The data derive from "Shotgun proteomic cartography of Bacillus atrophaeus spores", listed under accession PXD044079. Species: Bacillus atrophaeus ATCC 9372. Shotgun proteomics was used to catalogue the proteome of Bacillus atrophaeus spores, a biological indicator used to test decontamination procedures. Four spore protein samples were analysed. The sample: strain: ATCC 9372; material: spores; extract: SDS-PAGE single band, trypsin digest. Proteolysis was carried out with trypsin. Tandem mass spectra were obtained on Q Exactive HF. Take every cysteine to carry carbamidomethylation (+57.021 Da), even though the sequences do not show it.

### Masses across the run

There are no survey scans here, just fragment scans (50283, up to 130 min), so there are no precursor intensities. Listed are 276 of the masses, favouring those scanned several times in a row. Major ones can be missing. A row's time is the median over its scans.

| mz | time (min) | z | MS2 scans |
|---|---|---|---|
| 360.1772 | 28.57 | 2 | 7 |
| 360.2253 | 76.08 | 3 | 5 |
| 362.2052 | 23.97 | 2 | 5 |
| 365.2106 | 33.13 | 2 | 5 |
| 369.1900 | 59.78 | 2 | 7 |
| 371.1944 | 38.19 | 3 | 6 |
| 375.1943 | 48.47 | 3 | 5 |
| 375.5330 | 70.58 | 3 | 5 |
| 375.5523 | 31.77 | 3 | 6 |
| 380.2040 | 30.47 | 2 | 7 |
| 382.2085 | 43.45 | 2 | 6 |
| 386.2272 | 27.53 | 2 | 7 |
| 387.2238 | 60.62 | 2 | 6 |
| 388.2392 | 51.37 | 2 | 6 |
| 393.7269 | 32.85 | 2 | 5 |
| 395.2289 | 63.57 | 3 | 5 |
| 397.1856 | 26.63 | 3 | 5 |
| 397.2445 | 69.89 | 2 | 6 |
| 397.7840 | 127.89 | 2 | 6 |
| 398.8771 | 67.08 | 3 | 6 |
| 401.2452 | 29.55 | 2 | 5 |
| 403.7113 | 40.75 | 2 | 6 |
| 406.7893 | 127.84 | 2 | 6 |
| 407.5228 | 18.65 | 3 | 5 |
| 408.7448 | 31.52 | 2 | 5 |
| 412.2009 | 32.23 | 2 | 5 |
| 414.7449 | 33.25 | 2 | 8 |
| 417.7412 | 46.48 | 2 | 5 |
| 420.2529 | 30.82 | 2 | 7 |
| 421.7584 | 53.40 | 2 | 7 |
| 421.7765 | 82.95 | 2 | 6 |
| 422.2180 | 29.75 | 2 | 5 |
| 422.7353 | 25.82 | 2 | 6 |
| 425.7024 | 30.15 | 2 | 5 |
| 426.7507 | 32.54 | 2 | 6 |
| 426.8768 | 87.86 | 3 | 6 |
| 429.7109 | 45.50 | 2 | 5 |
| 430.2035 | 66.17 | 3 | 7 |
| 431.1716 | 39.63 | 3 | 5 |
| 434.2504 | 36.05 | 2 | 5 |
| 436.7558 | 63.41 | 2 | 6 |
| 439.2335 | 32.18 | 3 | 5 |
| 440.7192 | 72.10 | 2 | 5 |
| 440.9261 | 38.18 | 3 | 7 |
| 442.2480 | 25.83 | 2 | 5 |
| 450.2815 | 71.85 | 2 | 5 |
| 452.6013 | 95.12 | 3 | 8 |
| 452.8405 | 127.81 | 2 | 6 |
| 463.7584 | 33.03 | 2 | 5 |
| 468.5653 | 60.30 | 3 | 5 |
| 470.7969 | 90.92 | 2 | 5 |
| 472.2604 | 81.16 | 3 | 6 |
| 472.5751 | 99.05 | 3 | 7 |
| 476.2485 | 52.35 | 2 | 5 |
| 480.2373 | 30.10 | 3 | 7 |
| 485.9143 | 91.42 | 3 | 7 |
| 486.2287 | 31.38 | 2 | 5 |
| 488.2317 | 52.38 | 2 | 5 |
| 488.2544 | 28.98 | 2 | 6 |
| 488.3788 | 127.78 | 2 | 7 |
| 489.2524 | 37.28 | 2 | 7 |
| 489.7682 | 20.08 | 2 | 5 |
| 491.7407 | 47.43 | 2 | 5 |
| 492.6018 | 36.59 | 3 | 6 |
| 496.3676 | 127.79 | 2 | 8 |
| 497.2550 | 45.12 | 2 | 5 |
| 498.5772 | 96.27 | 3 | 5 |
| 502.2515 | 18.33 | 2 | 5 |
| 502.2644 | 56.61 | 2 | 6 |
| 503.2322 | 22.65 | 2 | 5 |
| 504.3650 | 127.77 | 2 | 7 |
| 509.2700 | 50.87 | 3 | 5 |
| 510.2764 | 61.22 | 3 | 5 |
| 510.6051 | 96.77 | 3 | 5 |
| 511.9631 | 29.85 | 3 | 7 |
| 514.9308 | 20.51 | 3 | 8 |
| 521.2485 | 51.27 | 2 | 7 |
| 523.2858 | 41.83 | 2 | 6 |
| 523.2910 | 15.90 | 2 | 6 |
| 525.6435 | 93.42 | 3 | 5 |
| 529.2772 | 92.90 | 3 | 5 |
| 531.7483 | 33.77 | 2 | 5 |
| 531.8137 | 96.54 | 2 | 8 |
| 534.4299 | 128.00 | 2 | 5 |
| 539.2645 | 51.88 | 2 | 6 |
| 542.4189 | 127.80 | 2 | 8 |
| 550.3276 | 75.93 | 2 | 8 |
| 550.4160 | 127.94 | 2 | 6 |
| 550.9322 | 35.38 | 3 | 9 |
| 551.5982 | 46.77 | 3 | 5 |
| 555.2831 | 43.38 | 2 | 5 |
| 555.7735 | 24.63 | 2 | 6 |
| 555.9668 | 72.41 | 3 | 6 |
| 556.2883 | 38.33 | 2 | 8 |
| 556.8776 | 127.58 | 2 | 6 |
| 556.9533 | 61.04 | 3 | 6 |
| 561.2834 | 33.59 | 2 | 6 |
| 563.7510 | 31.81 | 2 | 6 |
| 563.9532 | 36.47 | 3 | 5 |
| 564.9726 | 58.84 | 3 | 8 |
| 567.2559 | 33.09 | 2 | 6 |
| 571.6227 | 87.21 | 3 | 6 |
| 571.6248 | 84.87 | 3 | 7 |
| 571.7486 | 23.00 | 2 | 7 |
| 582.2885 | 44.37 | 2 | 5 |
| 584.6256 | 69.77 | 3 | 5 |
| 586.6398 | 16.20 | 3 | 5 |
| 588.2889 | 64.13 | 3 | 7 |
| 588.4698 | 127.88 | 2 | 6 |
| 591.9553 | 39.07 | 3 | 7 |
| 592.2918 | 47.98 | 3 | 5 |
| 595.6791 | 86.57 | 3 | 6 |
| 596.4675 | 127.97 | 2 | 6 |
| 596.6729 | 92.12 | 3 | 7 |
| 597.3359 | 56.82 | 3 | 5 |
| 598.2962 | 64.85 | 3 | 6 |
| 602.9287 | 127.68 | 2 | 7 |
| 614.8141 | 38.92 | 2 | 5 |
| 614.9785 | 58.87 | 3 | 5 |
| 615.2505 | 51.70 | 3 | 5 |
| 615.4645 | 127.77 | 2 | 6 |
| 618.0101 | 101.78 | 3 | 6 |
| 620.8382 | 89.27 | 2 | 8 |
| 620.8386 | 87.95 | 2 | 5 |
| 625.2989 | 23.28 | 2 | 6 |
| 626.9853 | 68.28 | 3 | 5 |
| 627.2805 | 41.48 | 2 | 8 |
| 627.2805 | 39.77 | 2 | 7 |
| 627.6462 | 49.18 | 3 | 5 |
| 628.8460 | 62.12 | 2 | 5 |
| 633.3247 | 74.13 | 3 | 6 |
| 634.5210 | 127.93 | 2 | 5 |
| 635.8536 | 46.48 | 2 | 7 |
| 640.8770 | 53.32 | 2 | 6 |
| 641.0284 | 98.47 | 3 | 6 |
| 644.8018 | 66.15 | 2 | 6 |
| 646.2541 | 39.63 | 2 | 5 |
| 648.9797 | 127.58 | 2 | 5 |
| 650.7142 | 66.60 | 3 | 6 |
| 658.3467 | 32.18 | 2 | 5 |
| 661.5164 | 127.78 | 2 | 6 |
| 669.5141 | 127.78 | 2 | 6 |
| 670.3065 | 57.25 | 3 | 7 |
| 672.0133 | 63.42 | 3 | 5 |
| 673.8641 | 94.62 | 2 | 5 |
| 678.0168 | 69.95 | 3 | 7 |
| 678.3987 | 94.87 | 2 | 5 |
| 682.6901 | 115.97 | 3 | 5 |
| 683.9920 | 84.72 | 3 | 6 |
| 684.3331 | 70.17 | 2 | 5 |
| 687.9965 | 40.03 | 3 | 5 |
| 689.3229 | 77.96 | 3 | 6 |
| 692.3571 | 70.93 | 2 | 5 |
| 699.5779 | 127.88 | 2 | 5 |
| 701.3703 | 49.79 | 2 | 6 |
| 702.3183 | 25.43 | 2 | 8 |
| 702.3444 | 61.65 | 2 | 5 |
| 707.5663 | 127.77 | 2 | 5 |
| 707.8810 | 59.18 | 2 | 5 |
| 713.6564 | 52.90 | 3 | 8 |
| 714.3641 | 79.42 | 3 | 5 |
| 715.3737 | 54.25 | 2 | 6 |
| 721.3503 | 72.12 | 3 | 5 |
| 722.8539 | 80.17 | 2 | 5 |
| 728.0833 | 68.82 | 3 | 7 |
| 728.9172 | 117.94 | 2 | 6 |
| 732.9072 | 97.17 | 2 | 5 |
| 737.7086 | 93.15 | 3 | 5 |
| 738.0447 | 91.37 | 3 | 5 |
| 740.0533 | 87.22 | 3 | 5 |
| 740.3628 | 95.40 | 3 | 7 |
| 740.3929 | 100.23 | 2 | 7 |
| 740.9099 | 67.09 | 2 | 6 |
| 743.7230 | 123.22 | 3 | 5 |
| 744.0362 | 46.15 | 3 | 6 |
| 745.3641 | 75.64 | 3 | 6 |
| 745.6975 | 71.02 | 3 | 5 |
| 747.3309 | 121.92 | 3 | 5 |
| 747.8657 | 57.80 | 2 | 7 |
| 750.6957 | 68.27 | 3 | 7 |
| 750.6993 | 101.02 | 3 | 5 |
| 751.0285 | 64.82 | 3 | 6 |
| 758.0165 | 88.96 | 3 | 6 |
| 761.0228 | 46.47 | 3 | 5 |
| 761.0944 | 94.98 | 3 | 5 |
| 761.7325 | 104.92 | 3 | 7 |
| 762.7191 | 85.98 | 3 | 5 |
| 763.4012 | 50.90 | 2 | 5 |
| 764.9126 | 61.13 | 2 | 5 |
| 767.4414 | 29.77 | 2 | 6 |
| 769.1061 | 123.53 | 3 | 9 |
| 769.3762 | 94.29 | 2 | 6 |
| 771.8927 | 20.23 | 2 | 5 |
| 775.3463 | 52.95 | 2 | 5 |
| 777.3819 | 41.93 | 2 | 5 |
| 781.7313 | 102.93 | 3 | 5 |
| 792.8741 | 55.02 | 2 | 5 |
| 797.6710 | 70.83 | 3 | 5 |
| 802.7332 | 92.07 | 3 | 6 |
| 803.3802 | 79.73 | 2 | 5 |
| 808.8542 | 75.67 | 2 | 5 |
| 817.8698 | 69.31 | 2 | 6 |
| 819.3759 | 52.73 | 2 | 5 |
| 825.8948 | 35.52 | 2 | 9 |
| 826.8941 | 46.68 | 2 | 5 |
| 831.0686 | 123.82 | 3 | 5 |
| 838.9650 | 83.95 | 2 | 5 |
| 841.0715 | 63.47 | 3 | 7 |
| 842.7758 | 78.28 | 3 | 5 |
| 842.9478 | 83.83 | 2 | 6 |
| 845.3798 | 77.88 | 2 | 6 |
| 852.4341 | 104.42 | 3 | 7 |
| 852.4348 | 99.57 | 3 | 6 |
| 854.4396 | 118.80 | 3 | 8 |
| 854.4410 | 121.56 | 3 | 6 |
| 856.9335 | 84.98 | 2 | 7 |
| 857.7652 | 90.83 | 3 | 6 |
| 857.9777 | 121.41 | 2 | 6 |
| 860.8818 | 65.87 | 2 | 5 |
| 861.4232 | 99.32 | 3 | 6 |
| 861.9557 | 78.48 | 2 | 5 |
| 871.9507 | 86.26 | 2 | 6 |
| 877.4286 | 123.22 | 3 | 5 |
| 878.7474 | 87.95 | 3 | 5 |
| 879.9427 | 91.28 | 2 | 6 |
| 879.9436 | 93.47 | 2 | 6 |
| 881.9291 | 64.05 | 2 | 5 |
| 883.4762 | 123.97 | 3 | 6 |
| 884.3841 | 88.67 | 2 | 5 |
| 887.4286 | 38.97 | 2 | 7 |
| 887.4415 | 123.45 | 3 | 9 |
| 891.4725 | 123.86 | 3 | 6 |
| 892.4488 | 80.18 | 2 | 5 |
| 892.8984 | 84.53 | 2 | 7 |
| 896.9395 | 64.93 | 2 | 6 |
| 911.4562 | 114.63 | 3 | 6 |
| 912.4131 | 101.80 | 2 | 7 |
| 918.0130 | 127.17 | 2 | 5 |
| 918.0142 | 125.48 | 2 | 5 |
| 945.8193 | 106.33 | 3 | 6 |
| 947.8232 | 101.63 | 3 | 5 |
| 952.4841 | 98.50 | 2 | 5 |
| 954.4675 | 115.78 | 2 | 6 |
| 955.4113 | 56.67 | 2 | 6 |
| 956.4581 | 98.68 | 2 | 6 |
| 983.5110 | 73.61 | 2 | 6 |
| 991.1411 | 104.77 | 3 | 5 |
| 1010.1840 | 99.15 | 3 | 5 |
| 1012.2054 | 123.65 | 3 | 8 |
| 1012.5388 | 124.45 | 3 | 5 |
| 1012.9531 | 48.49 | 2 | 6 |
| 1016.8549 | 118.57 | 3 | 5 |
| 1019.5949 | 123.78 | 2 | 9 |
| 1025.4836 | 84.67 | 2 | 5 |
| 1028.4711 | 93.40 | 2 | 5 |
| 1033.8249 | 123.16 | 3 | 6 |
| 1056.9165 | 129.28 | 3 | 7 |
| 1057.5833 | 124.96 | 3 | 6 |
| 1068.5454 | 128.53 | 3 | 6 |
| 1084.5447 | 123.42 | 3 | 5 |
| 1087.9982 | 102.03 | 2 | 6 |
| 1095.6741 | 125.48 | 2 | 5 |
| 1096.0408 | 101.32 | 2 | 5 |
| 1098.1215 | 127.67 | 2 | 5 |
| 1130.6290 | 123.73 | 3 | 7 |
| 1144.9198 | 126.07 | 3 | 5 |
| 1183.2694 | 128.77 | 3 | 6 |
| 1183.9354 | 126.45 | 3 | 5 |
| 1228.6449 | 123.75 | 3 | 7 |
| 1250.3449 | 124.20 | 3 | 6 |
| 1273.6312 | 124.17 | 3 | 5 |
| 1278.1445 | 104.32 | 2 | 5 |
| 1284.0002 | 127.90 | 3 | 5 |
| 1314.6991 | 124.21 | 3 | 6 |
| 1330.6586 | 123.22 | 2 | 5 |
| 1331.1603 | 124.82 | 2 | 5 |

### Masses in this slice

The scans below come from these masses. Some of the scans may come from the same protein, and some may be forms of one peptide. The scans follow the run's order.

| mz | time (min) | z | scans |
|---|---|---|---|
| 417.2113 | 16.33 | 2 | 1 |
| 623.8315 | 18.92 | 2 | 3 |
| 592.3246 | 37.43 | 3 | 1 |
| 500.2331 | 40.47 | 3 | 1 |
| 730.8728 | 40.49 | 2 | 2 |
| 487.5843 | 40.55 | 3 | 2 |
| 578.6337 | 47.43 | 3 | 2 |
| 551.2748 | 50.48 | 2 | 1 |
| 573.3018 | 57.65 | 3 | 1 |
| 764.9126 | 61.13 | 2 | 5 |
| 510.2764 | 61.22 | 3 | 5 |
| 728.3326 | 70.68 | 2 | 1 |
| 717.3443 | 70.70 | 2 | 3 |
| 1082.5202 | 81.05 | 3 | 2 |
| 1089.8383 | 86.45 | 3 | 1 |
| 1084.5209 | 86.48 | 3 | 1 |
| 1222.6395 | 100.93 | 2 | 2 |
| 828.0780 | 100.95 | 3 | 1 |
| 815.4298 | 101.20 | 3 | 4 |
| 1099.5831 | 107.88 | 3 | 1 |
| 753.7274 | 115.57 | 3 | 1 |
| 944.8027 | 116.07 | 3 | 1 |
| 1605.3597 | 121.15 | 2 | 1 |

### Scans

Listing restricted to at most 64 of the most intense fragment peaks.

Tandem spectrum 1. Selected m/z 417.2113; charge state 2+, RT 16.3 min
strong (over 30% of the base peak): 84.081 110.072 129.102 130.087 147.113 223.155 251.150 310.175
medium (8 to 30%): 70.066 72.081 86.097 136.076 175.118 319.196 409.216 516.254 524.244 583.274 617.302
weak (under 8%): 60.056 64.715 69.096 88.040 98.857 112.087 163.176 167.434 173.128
Explained peaks: 147.113 y(1) +K, 310.175 y(2) +Y, 583.274 y(5) +GTD, 251.150 b(2) +HI, 409.216 b(4) +GT, 524.244 b(5) +D, 129.102 y(1)-H2O, 130.087 y(1)-NH3, 223.155 a(2), 84.081 Imm-K-NH3, 86.097 Imm-L/I, 88.040 Imm-D, 110.072 Imm-H, 136.076 Imm-Y
Match: HIGTDYK
Posterior probability: 0.99
Source protein: Chaperone protein DnaK (dnaK, A0ABN3ZBE7)

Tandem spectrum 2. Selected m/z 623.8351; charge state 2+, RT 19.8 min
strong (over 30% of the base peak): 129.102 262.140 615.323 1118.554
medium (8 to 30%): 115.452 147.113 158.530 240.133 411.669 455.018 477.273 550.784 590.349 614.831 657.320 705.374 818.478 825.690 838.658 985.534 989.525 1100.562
Explained peaks: 147.113 y(1) +K, 262.140 y(2) +D, 477.273 y(4) +SK, 590.349 y(5) +L, 705.374 y(6) +D, 989.525 y(9) +NGI, 1118.554 y(10) +E, 657.320 b(6), 985.534 b(9) +LSK, 1100.562 b(10) +D, 550.784 b(10)^2+, 129.102 y(1)-H2O, 240.133 b(2)-H2O, 614.831 precursor-H2O^2+, 615.323 precursor-NH3^2+
Match: KENGIDLSKDK
Posterior probability: 0.99
Source protein: Chaperone protein DnaK (dnaK, A0ABN3ZBE7)

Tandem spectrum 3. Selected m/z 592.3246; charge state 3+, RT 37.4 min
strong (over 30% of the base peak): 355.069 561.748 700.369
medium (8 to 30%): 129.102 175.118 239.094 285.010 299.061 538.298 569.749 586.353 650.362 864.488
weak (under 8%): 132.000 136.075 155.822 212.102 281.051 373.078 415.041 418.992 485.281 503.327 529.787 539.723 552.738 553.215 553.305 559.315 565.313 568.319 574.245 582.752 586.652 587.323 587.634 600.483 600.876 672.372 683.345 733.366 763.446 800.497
Explained peaks: 175.118 y(1) +R, 503.327 y(4) +SIK, 650.362 y(5) +M[Oxidation], 763.446 y(6) +I, 864.488 y(7) +T, 538.298 y(9)^2+ +PN, 485.281 b(4), 700.369 b(6) +TN, 800.497 y(7)-CH4SO, 529.787 y(9)-NH3^2+, 568.319 b(5)-H2O, 683.345 b(6)-NH3, 672.372 a(6), 586.652 precursor-NH3^3+
Match: RQSITNPNTIM[Oxidation]SIKR
Posterior probability: 0.99
Source protein: Chaperone protein DnaK (dnaK, A0ABN3ZBE7)

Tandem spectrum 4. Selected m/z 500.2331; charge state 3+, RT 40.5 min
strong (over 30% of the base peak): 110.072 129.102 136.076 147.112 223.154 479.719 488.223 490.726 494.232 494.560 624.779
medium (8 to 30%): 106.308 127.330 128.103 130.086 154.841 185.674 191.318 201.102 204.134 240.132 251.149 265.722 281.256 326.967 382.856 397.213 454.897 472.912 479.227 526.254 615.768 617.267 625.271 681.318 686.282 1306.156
Explained peaks: 147.112 y(1) +K, 204.134 y(2) +G, 488.223 y(8)^2+, 624.779 y(11)^2+ +GTD, 681.318 y(12)^2+ +I, 251.149 b(2) +HI, 129.102 y(1)-H2O, 130.086 y(1)-NH3, 479.227 y(8)-H2O^2+, 479.719 y(8)-NH3^2+, 615.768 y(11)-H2O^2+, 223.154 a(2), 494.232 precursor-H2O^3+, 494.560 precursor-NH3^3+, 110.072 Imm-H, 136.076 Imm-Y
Match: HIGTDYKVDVEGK with a calcium ion in place of two protons (+37.947 Da); the site is not settled
Posterior probability: 0.40
Next best: something else (confidence 0.60)
Source protein: Chaperone protein DnaK (dnaK, A0ABN3ZBE7), if the peptide is right

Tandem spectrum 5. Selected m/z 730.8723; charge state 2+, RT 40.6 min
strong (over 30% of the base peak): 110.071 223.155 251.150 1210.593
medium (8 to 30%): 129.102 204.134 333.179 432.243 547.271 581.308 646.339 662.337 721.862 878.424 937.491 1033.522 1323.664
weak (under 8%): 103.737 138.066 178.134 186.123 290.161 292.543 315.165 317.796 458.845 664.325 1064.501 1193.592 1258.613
Relative to scan 1, this peptide measures about 627.32 Da heavier. Shared peaks include scan 1's b(2). Moved by the same mass: scan 1's y(2) to 937.491 (y(8) here), y(5) to 1210.593 (y(11) here).
Explained peaks: 204.134 y(2) +GK, 333.179 y(3) +E, 432.243 y(4) +V, 547.271 y(5) +D, 646.339 y(6) +V, 937.491 y(8) +YK, 1210.593 y(11) +GTD, 1323.664 y(12) +I, 662.337 y(12)^2+, 251.150 b(2) +HI, 129.102 y(1)-H2O, 186.123 y(2)-H2O, 315.165 y(3)-H2O, 290.161 b(3)-H2O, 223.155 a(2), 721.862 precursor-H2O^2+, 110.071 Imm-H
Match: HIGTDYKVDVEGK
Posterior probability: 0.99
Source protein: Chaperone protein DnaK (dnaK, A0ABN3ZBE7)

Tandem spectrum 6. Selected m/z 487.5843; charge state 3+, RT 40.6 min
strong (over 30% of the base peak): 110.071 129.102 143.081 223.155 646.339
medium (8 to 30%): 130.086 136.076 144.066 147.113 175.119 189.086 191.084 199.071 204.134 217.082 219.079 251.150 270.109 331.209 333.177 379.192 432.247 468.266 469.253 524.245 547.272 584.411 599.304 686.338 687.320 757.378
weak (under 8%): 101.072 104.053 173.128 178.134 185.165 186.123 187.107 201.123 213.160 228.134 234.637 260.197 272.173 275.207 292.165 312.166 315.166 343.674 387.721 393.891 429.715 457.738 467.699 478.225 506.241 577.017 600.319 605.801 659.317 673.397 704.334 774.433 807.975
The same neutral mass as scan 5, at another charge and at about the same time. Recurring here: scan 5's b(2), y(2), y(3), y(4), y(5) and y(6).
Explained peaks: 147.113 y(1) +K, 204.134 y(2) +G, 333.177 y(3) +E, 432.247 y(4) +V, 547.272 y(5) +D, 646.339 y(6) +V, 774.433 y(7) +K, 387.721 y(7)^2+, 469.253 y(8)^2+ +Y, 605.801 y(11)^2+ +GTD, 251.150 b(2) +HI, 524.245 b(5) +GTD, 457.738 b(8)^2+ +YKV, 129.102 y(1)-H2O, 130.086 y(1)-NH3, 186.123 y(2)-H2O, 187.107 y(2)-NH3, 315.166 y(3)-H2O, 506.241 b(5)-H2O, 223.155 a(2), 189.086 internal TD-CO, 199.071 internal TD-H2O, 217.082 internal TD, 292.165 internal YK, 110.071 Imm-H, 136.076 Imm-Y
Match: HIGTDYKVDVEGK
Posterior probability: 0.99
Source protein: Chaperone protein DnaK (dnaK, A0ABN3ZBE7)

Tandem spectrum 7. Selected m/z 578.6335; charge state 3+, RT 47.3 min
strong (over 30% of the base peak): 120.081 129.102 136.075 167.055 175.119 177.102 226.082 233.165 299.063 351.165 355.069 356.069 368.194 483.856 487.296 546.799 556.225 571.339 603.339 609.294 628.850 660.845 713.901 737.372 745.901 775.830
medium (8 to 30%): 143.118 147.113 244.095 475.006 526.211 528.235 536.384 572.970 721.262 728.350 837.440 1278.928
Explained peaks: 175.119 y(1) +R, 487.296 y(4) +ALQ, 546.799 y(9)^2+, 603.339 y(10)^2+ +L, 660.845 y(11)^2+ +D, 745.901 y(13)^2+ +GI, 244.095 b(2) +EN, 571.339 y(10)-CH4SO^2+, 628.850 y(11)-CH4SO^2+, 713.901 y(13)-CH4SO^2+, 226.082 b(2)-H2O
Match: ENGIDLSKDKM[Oxidation]ALQR
Posterior probability: 0.90
Source protein: Chaperone protein DnaK (dnaK, A0ABN3ZBE7)

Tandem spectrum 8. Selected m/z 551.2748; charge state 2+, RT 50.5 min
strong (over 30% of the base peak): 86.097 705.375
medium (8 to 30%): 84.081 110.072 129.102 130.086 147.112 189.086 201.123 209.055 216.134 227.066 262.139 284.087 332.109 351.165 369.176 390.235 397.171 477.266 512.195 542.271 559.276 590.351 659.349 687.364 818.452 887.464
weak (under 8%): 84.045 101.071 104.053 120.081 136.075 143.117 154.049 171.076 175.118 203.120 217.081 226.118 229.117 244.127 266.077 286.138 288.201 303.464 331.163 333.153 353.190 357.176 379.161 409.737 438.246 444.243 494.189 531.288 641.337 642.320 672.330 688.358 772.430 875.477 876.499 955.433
Relative to scan 2, this peptide measures about 145.12 Da lighter. Recurring here: that scan's y(1), y(2), y(4), y(5) and y(6). Moved by the same mass: that scan's b(6) to 512.195 (b(5) here), b(10) to 955.433 (b(9) here).
Explained peaks: 147.112 y(1) +K, 262.139 y(2) +D, 390.235 y(3) +K, 477.266 y(4) +S, 590.351 y(5) +L, 705.375 y(6) +D, 353.190 y(6)^2+, 818.452 y(7) +I, 409.737 y(7)^2+, 875.477 y(8) +G, 438.246 y(8)^2+, 227.066 b(2) +EN[Ammonia-loss], 284.087 b(3) +G, 397.171 b(4) +I, 512.195 b(5) +D, 955.433 b(9), 129.102 y(1)-H2O, 130.086 y(1)-NH3, 244.127 y(2)-H2O, 687.364 y(6)-H2O, 688.358 y(6)-NH3, 209.055 b(2)-H2O, 266.077 b(3)-H2O, 379.161 b(4)-H2O, 494.189 b(5)-H2O, 369.176 a(4), 542.271 precursor-H2O^2+, 201.123 internal LS, 216.134 internal SK, 229.117 internal ID, 286.138 internal GID, 331.163 internal SKD, 444.243 internal DLSK, 84.045 Imm-E-H2O, 84.081 Imm-K-NH3, 86.097 Imm-L/I
Match: EN[Ammonia-loss]GIDLSKDK
Posterior probability: 0.75
Next best: something else (confidence 0.25)
Source protein: Chaperone protein DnaK (dnaK, A0ABN3ZBE7), if the peptide is right

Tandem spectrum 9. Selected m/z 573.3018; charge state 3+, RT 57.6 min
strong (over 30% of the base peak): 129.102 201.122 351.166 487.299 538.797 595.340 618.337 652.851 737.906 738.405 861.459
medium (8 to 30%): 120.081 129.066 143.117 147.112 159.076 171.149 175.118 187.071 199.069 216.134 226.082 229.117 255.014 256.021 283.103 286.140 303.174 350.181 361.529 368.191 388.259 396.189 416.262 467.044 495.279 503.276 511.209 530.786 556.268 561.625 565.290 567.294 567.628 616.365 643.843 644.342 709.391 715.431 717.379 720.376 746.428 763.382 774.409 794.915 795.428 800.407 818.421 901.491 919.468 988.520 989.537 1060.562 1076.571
Relative to scan 7, this peptide measures about 16.00 Da lighter. The peaks in common include that scan's y(1) and y(4). Moved by the same mass, divided by the ion's charge: that scan's y(9)^2+ to 538.797, y(10)^2+ to 595.340, y(11)^2+ to 652.851, y(13)^2+ to 737.906.
Explained peaks: 175.118 y(1) +R, 303.174 y(2) +Q, 416.262 y(3) +L, 487.299 y(4) +A, 618.337 y(5) +M, 746.428 y(6) +K, 861.459 y(7) +D, 989.537 y(8) +K, 495.279 y(8)^2+, 1076.571 y(9) +S, 538.797 y(9)^2+, 595.340 y(10)^2+ +L, 652.851 y(11)^2+ +D, 709.391 y(12)^2+ +I, 737.906 y(13)^2+ +G, 794.915 y(14)^2+ +N, 643.843 y(11)-H2O^2+, 644.342 y(11)-NH3^2+, 226.082 b(2)-H2O, 283.103 b(3)-H2O, 396.189 b(4)-H2O, 511.209 b(5)-H2O, 763.382 b(14)-H2O^2+, 567.294 precursor-H2O^3+, 567.628 precursor-NH3^3+, 201.122 internal LS, 216.134 internal SK, 229.117 internal ID, 286.140 internal GID, 738.405 y(13)^2+ isotope
Match: ENGIDLSKDKMALQR
Posterior probability: 0.99
Source protein: Chaperone protein DnaK (dnaK, A0ABN3ZBE7)

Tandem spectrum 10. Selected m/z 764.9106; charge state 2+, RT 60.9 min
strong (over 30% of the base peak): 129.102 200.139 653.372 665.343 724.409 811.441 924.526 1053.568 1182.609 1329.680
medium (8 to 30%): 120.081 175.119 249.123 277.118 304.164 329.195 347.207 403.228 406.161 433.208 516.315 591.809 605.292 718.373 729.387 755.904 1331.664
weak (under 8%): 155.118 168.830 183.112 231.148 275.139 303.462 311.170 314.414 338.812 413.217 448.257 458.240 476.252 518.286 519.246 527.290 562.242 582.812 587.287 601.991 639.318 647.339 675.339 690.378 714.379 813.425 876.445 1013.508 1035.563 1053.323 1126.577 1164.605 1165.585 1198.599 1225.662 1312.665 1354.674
Explained peaks: 175.119 y(1) +R, 304.164 y(2) +E, 403.228 y(3) +V, 516.315 y(4) +L, 653.372 y(5) +H, 724.409 y(6) +A, 811.441 y(7) +S, 924.526 y(8) +L, 1053.568 y(9) +E, 527.290 y(9)^2+, 1182.609 y(10) +E, 591.809 y(10)^2+, 1329.680 y(11) +F, 665.343 y(11)^2+, 729.387 y(12)^2+ +K, 200.139 b(2) +AK, 347.207 b(3) +F, 476.252 b(4) +E, 605.292 b(5) +E, 718.373 b(6) +L, 876.445 b(8) +SA, 1013.508 b(9) +H, 1126.577 b(10) +L, 1225.662 b(11) +V, 1035.563 y(9)-H2O, 518.286 y(9)-H2O^2+, 1164.605 y(10)-H2O, 1165.585 y(10)-NH3, 183.112 b(2)-NH3, 329.195 b(3)-H2O, 458.240 b(4)-H2O, 587.287 b(5)-H2O, 448.257 a(4), 690.378 a(6), 755.904 precursor-H2O^2+, 249.123 internal FE-CO, 277.118 internal FE, 406.161 internal FEE, 519.246 internal FEEL, 120.081 Imm-F
Match: AKFEELSAHLVER
Posterior probability: 0.99
Source protein: Chaperone protein DnaK (dnaK, A0ABN3ZBE7)

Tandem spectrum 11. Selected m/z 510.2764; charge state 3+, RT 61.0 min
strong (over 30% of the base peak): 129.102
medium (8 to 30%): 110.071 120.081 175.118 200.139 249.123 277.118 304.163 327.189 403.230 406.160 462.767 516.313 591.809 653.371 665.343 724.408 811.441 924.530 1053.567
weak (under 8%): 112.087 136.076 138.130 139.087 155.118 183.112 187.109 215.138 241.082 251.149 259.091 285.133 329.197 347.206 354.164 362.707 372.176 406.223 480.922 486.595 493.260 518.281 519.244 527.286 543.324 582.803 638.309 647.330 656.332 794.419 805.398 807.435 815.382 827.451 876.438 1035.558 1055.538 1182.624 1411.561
The same neutral mass as scan 10, at another charge and at about the same time. The peaks in common include scan 10's y(5), y(6), y(7), y(8), y(9), y(9)^2+, y(10)^2+ and y(11)^2+.
Explained peaks: 175.118 y(1) +R, 304.163 y(2) +E, 403.230 y(3) +V, 516.313 y(4) +L, 653.371 y(5) +H, 327.189 y(5)^2+, 724.408 y(6) +A, 362.707 y(6)^2+, 811.441 y(7) +S, 406.223 y(7)^2+, 924.530 y(8) +L, 462.767 y(8)^2+, 1053.567 y(9) +E, 527.286 y(9)^2+, 591.809 y(10)^2+ +E, 665.343 y(11)^2+ +F, 486.595 y(12)^3+ +K, 200.139 b(2) +AK, 347.206 b(3) +F, 876.438 b(8), 794.419 y(7)-NH3, 1035.558 y(9)-H2O, 518.281 y(9)-H2O^2+, 582.803 y(10)-H2O^2+, 656.332 y(11)-H2O^2+, 183.112 b(2)-NH3, 329.197 b(3)-H2O, 241.082 internal EE-H2O, 249.123 internal FE-CO, 251.149 internal HL, 259.091 internal EE, 277.118 internal FE, 354.164 internal EEL-H2O, 372.176 internal EEL, 406.160 internal FEE, 519.244 internal FEEL, 110.071 Imm-H, 112.087 Imm-R-NH3, 120.081 Imm-F
Match: AKFEELSAHLVER
Posterior probability: 0.99
Source protein: Chaperone protein DnaK (dnaK, A0ABN3ZBE7)

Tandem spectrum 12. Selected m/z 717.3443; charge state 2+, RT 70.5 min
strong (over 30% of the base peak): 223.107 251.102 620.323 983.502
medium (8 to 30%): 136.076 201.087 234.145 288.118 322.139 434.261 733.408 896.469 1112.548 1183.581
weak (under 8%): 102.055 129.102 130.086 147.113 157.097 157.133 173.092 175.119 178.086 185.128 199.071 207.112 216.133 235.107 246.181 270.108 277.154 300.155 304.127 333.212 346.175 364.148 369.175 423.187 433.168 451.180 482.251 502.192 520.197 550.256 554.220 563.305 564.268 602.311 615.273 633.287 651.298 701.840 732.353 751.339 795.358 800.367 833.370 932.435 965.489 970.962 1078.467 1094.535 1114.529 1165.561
Explained peaks: 147.113 y(1) +K, 234.145 y(2) +S, 333.212 y(3) +V, 434.261 y(4) +T, 563.305 y(5) +E, 620.323 y(6) +G, 733.408 y(7) +L, 896.469 y(8) +Y, 983.502 y(9) +S, 1112.548 y(10) +E, 1183.581 y(11) +A, 251.102 b(2) +SY, 322.139 b(3) +A, 451.180 b(4) +E, 129.102 y(1)-H2O, 130.086 y(1)-NH3, 216.133 y(2)-H2O, 602.311 y(6)-H2O, 965.489 y(9)-H2O, 1094.535 y(10)-H2O, 1165.561 y(11)-H2O, 304.127 b(3)-H2O, 433.168 b(4)-H2O, 223.107 a(2), 423.187 a(4), 173.092 internal AE-CO, 201.087 internal AE, 207.112 internal YA-CO, 235.107 internal YA, 270.108 internal AES-H2O, 277.154 internal YL, 288.118 internal AES, 300.155 internal LGE, 364.148 internal YAE, 102.055 Imm-E, 136.076 Imm-Y
Match: SYAESYLGETVSK
Posterior probability: 0.99
Source protein: Chaperone protein DnaK (dnaK, A0ABN3ZBE7)

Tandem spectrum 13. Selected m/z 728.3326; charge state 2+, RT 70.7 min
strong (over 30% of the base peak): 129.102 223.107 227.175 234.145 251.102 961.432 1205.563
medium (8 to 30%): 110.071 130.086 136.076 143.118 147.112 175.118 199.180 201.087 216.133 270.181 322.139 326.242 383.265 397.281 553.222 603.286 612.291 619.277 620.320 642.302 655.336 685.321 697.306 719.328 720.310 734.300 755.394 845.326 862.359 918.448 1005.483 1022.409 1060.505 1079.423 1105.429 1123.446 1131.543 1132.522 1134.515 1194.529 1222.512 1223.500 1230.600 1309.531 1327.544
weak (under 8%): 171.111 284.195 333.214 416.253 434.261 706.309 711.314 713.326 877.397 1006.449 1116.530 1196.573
Compared with scan 12, this peptide measures about 21.98 Da heavier. Recurring here: that scan's b(2), b(3), y(1), y(2), y(3) and y(4). Shifted by that mass: that scan's y(6) to 642.302, y(7) to 755.394, y(8) to 918.448, y(9) to 1005.483, y(10) to 1134.515.
Explained peaks: 147.112 y(1) +K, 234.145 y(2) +S, 333.214 y(3) +V, 434.261 y(4) +T, 642.302 y(6) +GE[Cation:Na], 755.394 y(7) +L, 918.448 y(8) +Y, 1005.483 y(9) +S, 1134.515 y(10) +E, 1205.563 y(11) +A, 603.286 y(11)^2+, 251.102 b(2) +SY, 322.139 b(3) +A, 1022.409 b(9), 1123.446 b(10) +T, 1222.512 b(11) +V, 1309.531 b(12) +S, 129.102 y(1)-H2O, 130.086 y(1)-NH3, 216.133 y(2)-H2O, 416.253 y(4)-H2O, 1116.530 y(10)-H2O, 1105.429 b(10)-H2O, 223.107 a(2), 1194.529 a(11), 719.328 precursor-H2O^2+, 143.118 internal LG-CO, 171.111 internal LG, 201.087 internal AE, 136.076 Imm-Y
Match: SYAESYLGETVSK + a sodium ion in place of a proton (+21.982 Da) (site open)
Posterior probability: 0.90
Source protein: Chaperone protein DnaK (dnaK, A0ABN3ZBE7)

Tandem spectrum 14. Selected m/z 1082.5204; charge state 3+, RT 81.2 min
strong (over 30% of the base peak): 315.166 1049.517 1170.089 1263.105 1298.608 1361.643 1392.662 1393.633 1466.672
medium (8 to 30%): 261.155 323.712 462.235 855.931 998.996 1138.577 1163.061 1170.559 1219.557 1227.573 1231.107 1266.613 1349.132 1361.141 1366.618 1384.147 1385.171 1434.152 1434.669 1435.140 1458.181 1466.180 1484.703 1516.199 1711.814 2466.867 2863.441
Explained peaks: 261.155 y(2) +NK, 1361.643 y(12), 855.931 y(15)^2+ +IHV, 1170.089 y(21)^2+, 1227.573 y(22)^2+ +D, 1263.105 y(23)^2+ +A, 1298.608 y(24)^2+ +A, 1349.132 y(25)^2+ +T, 1392.662 y(26)^2+ +S, 1466.180 y(27)^2+ +F, 315.166 b(3) +SQV, 462.235 b(4) +F, 1231.107 y(23)-CH4SO^2+, 1384.147 y(26)-NH3^2+, 1484.703 b(28)-NH3^2+, 1466.672 y(27)^2+ isotope
Match: SQVFSTAADNQTAVDIHVLQGERPM[Oxidation]SADNK
Posterior probability: 0.90
Source protein: Chaperone protein DnaK (dnaK, A0ABN3ZBE7)

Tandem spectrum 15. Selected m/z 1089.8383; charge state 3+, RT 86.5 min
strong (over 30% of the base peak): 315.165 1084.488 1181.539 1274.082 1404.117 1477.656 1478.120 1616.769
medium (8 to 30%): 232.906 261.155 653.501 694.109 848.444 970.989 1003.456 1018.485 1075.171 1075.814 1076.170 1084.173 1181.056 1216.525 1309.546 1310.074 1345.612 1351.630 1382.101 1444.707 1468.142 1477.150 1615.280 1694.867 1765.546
Explained peaks: 261.155 y(2) +NK, 1444.707 y(13), 1694.867 y(15) +IH, 1181.056 y(21)^2+, 1274.082 y(23)^2+ +AD, 1477.150 y(27)^2+, 315.165 b(3) +SQV, 1018.485 b(19)^2+, 1351.630 y(25)-NH3^2+, 1468.142 y(27)-H2O^2+, 1003.456 b(10)-H2O, 1084.173 precursor-NH3^3+, 1477.656 y(27)^2+ isotope
Match: SQVFSTAADNQTAVDIHVLQGERPMSADNK + a calcium ion in place of two protons (+37.947 Da) (site open)
Posterior probability: 0.40
Next best: something else (confidence 0.60)
Source protein: Chaperone protein DnaK (dnaK, A0ABN3ZBE7), if the peptide is right

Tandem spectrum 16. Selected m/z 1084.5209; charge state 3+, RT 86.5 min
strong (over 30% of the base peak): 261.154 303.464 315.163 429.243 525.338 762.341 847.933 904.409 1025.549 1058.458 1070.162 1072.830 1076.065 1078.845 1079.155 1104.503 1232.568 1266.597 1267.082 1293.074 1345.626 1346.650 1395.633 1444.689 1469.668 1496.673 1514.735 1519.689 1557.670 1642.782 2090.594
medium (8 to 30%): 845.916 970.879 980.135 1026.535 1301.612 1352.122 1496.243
Explained peaks: 261.154 y(2) +NK, 762.341 y(7), 1104.503 y(10) +GER, 1232.568 y(11) +Q, 847.933 y(15)^2+, 1301.612 y(24)^2+, 1352.122 y(25)^2+ +T, 1395.633 y(26)^2+ +S, 315.163 b(3) +SQV, 1557.670 b(15), 904.409 b(17)^2+ +IH, 1078.845 precursor-NH3^3+
Match: SQVFSTAADNQTAVDIHVLQGERPMSADNK and a sodium ion in place of a proton (+21.982 Da), position not fixed by the fragments
Posterior probability: 0.40
Next best: something else (confidence 0.60)
Source protein: Chaperone protein DnaK (dnaK, A0ABN3ZBE7), if the peptide is right

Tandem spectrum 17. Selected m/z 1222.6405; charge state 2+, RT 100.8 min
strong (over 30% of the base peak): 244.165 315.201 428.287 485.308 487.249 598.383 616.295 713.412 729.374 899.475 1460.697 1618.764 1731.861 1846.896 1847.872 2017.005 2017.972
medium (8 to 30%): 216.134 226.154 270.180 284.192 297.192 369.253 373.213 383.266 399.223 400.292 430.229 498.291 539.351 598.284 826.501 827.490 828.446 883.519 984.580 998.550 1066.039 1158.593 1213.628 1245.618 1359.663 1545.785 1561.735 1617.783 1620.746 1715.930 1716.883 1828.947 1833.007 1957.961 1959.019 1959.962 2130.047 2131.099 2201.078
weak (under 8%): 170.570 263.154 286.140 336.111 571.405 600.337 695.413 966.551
Explained peaks: 244.165 y(2) +PK, 373.213 y(3) +E, 430.229 y(4) +G, 487.249 y(5) +G, 616.295 y(6) +E, 729.374 y(7) +L, 828.446 y(8) +V, 899.475 y(9) +A, 998.550 y(10) +V, 1158.593 y(11) +C, 1245.618 y(12) +S, 1359.663 y(13) +N, 1460.697 y(14) +T, 1561.735 y(15) +T, 1618.764 y(16) +G, 1731.861 y(17) +L, 1846.896 y(18) +D, 1959.962 y(19) +I, 2017.005 y(20) +G, 2130.047 y(21) +I, 216.134 b(2) +SK, 315.201 b(3) +V, 428.287 b(4) +I, 485.308 b(5) +G, 598.383 b(6) +I, 713.412 b(7) +D, 826.501 b(8) +L, 883.519 b(9) +G, 984.580 b(10) +T, 600.337 b(12)^2+ +TN, 1545.785 b(15) +SCV, 1715.930 b(17) +AV, 2201.078 b(22), 226.154 y(2)-H2O, 598.284 y(6)-H2O, 297.192 b(3)-H2O, 695.413 b(7)-H2O, 966.551 b(10)-H2O, 400.292 a(4), 1213.628 precursor-H2O^2+, 270.180 internal VIG, 286.140 internal GID, 383.266 internal VIGI, 399.223 internal IGID
Match: SKVIGIDLGTTNSCVAVLEGGEPK
Posterior probability: 0.99
Source protein: Chaperone protein DnaK (dnaK, A0ABN3ZBE7)

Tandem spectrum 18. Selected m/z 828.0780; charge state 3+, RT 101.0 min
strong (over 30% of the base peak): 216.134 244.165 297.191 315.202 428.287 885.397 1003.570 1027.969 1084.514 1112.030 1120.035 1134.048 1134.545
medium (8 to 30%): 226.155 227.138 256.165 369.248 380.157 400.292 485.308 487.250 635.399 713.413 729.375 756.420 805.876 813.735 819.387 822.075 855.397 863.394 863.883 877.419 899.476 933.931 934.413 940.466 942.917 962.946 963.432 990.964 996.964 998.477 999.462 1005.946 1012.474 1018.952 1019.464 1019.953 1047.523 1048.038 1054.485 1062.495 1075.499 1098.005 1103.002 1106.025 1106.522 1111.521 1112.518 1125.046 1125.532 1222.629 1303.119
Explained peaks: none made
Match: unknown

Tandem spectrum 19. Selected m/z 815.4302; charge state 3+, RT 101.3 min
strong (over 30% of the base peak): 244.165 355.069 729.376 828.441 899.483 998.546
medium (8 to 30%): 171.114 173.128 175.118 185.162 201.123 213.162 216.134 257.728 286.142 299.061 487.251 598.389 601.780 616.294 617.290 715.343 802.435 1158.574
Same neutral mass as scan 17, in a different charge state and at about the same time. Recurring here: scan 17's y(2), y(5), y(6), y(7), y(8), y(9), y(10) and y(11).
Explained peaks: 244.165 y(2) +PK, 487.251 y(5) +GGE, 616.294 y(6) +E, 729.376 y(7) +L, 828.441 y(8) +V, 899.483 y(9) +A, 998.546 y(10) +V, 1158.574 y(11) +C, 216.134 b(2) +SK, 598.389 b(6), 715.343 b(14)-NH3^2+, 171.114 internal IG
Match: SKVIGIDLGTTNSCVAVLEGGEPK
Posterior probability: 0.90
Source protein: Chaperone protein DnaK (dnaK, A0ABN3ZBE7)

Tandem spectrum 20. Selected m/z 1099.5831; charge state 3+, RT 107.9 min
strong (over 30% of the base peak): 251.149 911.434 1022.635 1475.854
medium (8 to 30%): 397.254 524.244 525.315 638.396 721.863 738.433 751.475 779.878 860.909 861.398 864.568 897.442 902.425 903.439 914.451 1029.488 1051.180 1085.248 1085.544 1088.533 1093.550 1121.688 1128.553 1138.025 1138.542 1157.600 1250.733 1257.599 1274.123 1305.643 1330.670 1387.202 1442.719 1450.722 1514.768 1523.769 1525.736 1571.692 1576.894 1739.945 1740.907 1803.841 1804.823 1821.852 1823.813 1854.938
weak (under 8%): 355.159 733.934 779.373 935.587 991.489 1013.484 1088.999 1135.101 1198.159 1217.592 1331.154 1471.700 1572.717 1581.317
Relative to scan 6, this peptide measures about 1836.00 Da heavier. The peaks in common include that scan's b(2) and b(5). Moved by the same mass, divided by the ion's charge: that scan's y(11)^2+ to 1523.769 (y(27)^2+ here).
Explained peaks: 397.254 y(3) +HLK, 525.315 y(4) +Q, 638.396 y(5) +L, 751.475 y(6) +I, 864.568 y(7) +I, 935.587 y(8) +A, 1022.635 y(9) +S, 1121.688 y(10) +V, 1250.733 y(11) +E, 1475.854 y(13) +PQ, 738.433 y(13)^2+, 1576.894 y(14) +T, 1739.945 y(15) +Y, 1523.769 y(27)^2+, 251.149 b(2) +HI, 524.244 b(5) +GTD, 914.451 b(8) +YKV, 1029.488 b(9) +D, 1128.553 b(10) +V, 1257.599 b(11) +E, 1442.719 b(13) +GK, 721.863 b(13)^2+, 779.373 b(14)^2+ +D, 860.909 b(15)^2+ +Y, 1821.852 b(16) +T, 911.434 b(16)^2+, 1088.533 b(19)^2+ +PQE, 1138.025 b(20)^2+ +V, 1450.722 b(26)^2+, 1514.768 y(27)-H2O^2+, 897.442 b(8)-NH3, 1803.841 b(16)-H2O, 1804.823 b(16)-NH3, 902.425 b(16)-H2O^2+, 1093.550 precursor-H2O^3+, 355.159 internal PQE, 779.878 b(14)^2+ isotope
Match: HIGTDYKVDVEGKDYTPQEVSAIILQHLK
Posterior probability: 0.90
Source protein: Chaperone protein DnaK (dnaK, A0ABN3ZBE7)

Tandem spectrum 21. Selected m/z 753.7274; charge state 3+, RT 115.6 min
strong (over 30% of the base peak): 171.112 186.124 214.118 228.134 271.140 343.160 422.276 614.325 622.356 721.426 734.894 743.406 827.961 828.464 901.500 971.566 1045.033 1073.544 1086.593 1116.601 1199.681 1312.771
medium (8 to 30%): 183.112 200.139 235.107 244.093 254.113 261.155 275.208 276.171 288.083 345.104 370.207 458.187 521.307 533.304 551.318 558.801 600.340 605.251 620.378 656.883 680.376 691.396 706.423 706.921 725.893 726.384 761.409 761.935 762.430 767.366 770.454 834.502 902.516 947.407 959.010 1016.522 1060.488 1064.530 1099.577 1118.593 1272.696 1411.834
Explained peaks: 275.208 y(2) +KK, 422.276 y(3) +F, 551.318 y(4) +E, 622.356 y(5) +A, 721.426 y(6) +V, 834.502 y(7) +L, 971.566 y(8) +H, 1086.593 y(9) +D, 1199.681 y(10) +I, 600.340 y(10)^2+, 1312.771 y(11) +I, 656.883 y(11)^2+, 1411.834 y(12) +V, 706.423 y(12)^2+, 770.454 y(13)^2+ +Q, 827.961 y(14)^2+ +D, 901.500 y(15)^2+ +F, 959.010 y(16)^2+ +D, 1016.522 y(17)^2+ +D, 1045.033 y(18)^2+ +G, 1073.544 y(19)^2+ +G, 171.112 b(2) +LG, 228.134 b(3) +G, 343.160 b(4) +D, 458.187 b(5) +D, 605.251 b(6) +F, 947.407 b(9) +DQV, 1060.488 b(10) +I, 533.304 y(4)-H2O, 761.935 y(13)-NH3^2+, 1064.530 y(19)-H2O^2+, 200.139 a(3), 244.093 internal DQ, 276.171 internal FK, 288.083 internal GDD, 345.104 internal GGDD, 706.921 y(12)^2+ isotope, 762.430 y(13)-NH3^2+ isotope, 828.464 y(14)^2+ isotope
Match: LGGDDFDQVIIDHLVAEFKK
Posterior probability: 0.99
Source protein: Chaperone protein DnaK (dnaK, A0ABN3ZBE7)

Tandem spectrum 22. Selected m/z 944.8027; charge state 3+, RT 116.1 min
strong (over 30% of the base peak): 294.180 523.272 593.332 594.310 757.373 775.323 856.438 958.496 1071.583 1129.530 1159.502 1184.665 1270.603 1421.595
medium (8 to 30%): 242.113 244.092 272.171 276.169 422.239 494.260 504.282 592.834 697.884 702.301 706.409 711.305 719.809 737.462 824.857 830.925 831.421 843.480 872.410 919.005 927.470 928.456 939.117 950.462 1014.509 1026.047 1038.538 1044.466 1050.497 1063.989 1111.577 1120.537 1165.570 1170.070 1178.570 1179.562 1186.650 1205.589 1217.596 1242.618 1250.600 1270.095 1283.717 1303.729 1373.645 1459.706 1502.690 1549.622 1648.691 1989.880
Explained peaks: 294.180 y(2) +FK, 494.260 y(4) +AE, 593.332 y(5) +V, 706.409 y(6) +L, 843.480 y(7) +H, 422.239 y(7)^2+, 958.496 y(8) +D, 1071.583 y(9) +I, 1184.665 y(10) +I, 592.834 y(10)^2+, 1283.717 y(11) +V, 872.410 b(9), 1044.466 b(11) +GD, 1159.502 b(12) +D, 1421.595 b(14) +FD, 711.305 b(14)^2+, 1549.622 b(15) +Q, 775.323 b(15)^2+, 1648.691 b(16) +V, 824.857 b(16)^2+, 1989.880 b(19) +IID, 1063.989 b(20)^2+ +H, 1120.537 b(21)^2+ +L, 1170.070 b(22)^2+ +V, 1205.589 b(23)^2+ +A, 1270.095 b(24)^2+ +E, 276.169 y(2)-H2O, 697.884 y(12)-NH3^2+, 242.113 b(3)-H2O, 702.301 b(14)-H2O^2+, 939.117 precursor-NH3^3+, 244.092 internal DQ, 1270.603 b(24)^2+ isotope
Match: STAGDNRLGGDDFDQVIIDHLVAEFK
Posterior probability: 0.99
Source protein: Chaperone protein DnaK (dnaK, A0ABN3ZBE7)

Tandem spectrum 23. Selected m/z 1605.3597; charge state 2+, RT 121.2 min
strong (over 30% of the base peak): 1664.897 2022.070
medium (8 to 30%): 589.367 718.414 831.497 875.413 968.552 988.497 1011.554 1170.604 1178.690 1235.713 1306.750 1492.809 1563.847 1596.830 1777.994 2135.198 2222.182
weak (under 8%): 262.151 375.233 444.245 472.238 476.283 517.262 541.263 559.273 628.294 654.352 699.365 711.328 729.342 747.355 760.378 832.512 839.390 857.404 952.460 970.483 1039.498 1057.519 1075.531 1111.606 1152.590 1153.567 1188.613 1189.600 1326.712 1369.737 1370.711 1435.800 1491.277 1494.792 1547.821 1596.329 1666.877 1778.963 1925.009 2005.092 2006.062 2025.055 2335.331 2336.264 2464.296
Explained peaks: 262.151 y(2) +SR, 375.233 y(3) +L, 476.283 y(4) +T, 589.367 y(5) +L, 718.414 y(6) +E, 831.497 y(7) +L, 968.552 y(8) +H, 1178.690 y(10) +PL, 1235.713 y(11) +G, 1306.750 y(12) +A, 1435.800 y(13) +E, 1492.809 y(14) +G, 1563.847 y(15) +A, 1664.897 y(16) +T, 1777.994 y(17) +I, 2022.070 y(19) +PF, 1011.554 y(19)^2+, 2135.198 y(20) +L, 2222.182 y(21) +S, 1111.606 y(21)^2+, 2335.331 y(22) +I, 1369.737 y(26)^2+, 1491.277 y(29)^2+ +SGV, 1547.821 y(30)^2+ +L, 472.238 b(5), 559.273 b(6) +S, 747.355 b(8) +ST, 875.413 b(9) +Q, 988.497 b(10) +I, 1075.531 b(11) +S, 1188.613 b(12) +L, 2005.092 y(19)-NH3, 541.263 b(6)-H2O, 628.294 b(7)-H2O, 729.342 b(8)-H2O, 857.404 b(9)-H2O, 970.483 b(10)-H2O, 1057.519 b(11)-H2O, 1170.604 b(12)-H2O, 444.245 a(5), 1596.329 precursor-H2O^2+, 1596.830 precursor-NH3^2+
Match: DLSGVSSTQISLPFITAGEAGPLHLELTLSR
Posterior probability: 0.99
Source protein: Chaperone protein DnaK (dnaK, A0ABN3ZBE7)

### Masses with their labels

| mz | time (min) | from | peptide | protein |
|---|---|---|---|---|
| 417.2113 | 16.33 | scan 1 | HIGTDYK | dnaK |
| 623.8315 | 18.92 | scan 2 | KENGIDLSKDK | dnaK |
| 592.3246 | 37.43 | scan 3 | RQSITNPNTIM[Oxidation]SIKR | dnaK |
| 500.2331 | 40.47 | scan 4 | HIGTDYKVDVEGK, carrying a calcium ion in place of two protons (+37.947 Da) at an undetermined site (only a guess) | dnaK, if the peptide is right |
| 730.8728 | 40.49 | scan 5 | HIGTDYKVDVEGK | dnaK |
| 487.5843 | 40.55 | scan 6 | HIGTDYKVDVEGK | dnaK |
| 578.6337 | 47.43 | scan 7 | ENGIDLSKDKM[Oxidation]ALQR | dnaK |
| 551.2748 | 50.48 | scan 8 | EN[Ammonia-loss]GIDLSKDK (uncertain) | dnaK, if the peptide is right |
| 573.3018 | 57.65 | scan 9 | ENGIDLSKDKMALQR | dnaK |
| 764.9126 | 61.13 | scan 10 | AKFEELSAHLVER | dnaK |
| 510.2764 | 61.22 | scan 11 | AKFEELSAHLVER | dnaK |
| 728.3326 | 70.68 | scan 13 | SYAESYLGETVSK with a sodium ion in place of a proton (+21.982 Da); the site is not settled | dnaK |
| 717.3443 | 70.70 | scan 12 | SYAESYLGETVSK | dnaK |
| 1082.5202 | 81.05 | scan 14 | SQVFSTAADNQTAVDIHVLQGERPM[Oxidation]SADNK | dnaK |
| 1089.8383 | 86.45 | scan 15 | SQVFSTAADNQTAVDIHVLQGERPMSADNK plus a calcium ion in place of two protons (+37.947 Da), site not determined (only a guess) | dnaK, if the peptide is right |
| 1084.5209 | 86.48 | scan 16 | SQVFSTAADNQTAVDIHVLQGERPMSADNK with a sodium ion in place of a proton (+21.982 Da); the site is not settled (only a guess) | dnaK, if the peptide is right |
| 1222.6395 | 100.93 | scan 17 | SKVIGIDLGTTNSCVAVLEGGEPK | dnaK |
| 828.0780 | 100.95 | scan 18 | unknown | - |
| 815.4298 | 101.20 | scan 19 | SKVIGIDLGTTNSCVAVLEGGEPK | dnaK |
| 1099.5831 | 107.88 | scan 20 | HIGTDYKVDVEGKDYTPQEVSAIILQHLK | dnaK |
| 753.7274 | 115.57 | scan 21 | LGGDDFDQVIIDHLVAEFKK | dnaK |
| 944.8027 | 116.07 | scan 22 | STAGDNRLGGDDFDQVIIDHLVAEFK | dnaK |
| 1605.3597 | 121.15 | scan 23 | DLSGVSSTQISLPFITAGEAGPLHLELTLSR | dnaK |

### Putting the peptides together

- Scans 1, 2, 3, 5, 6, 7, 9, 10, 11, 12, 13, 14, 17, 19, 20, 21, 22 and 23: 13 peptides of Chaperone protein DnaK (dnaK, A0ABN3ZBE7). These scans cover residues 2-25, 55-111, 190-231, 242-285 and 393-422 of its 613 residues. Scans 4, 8, 15 and 16 may belong here too.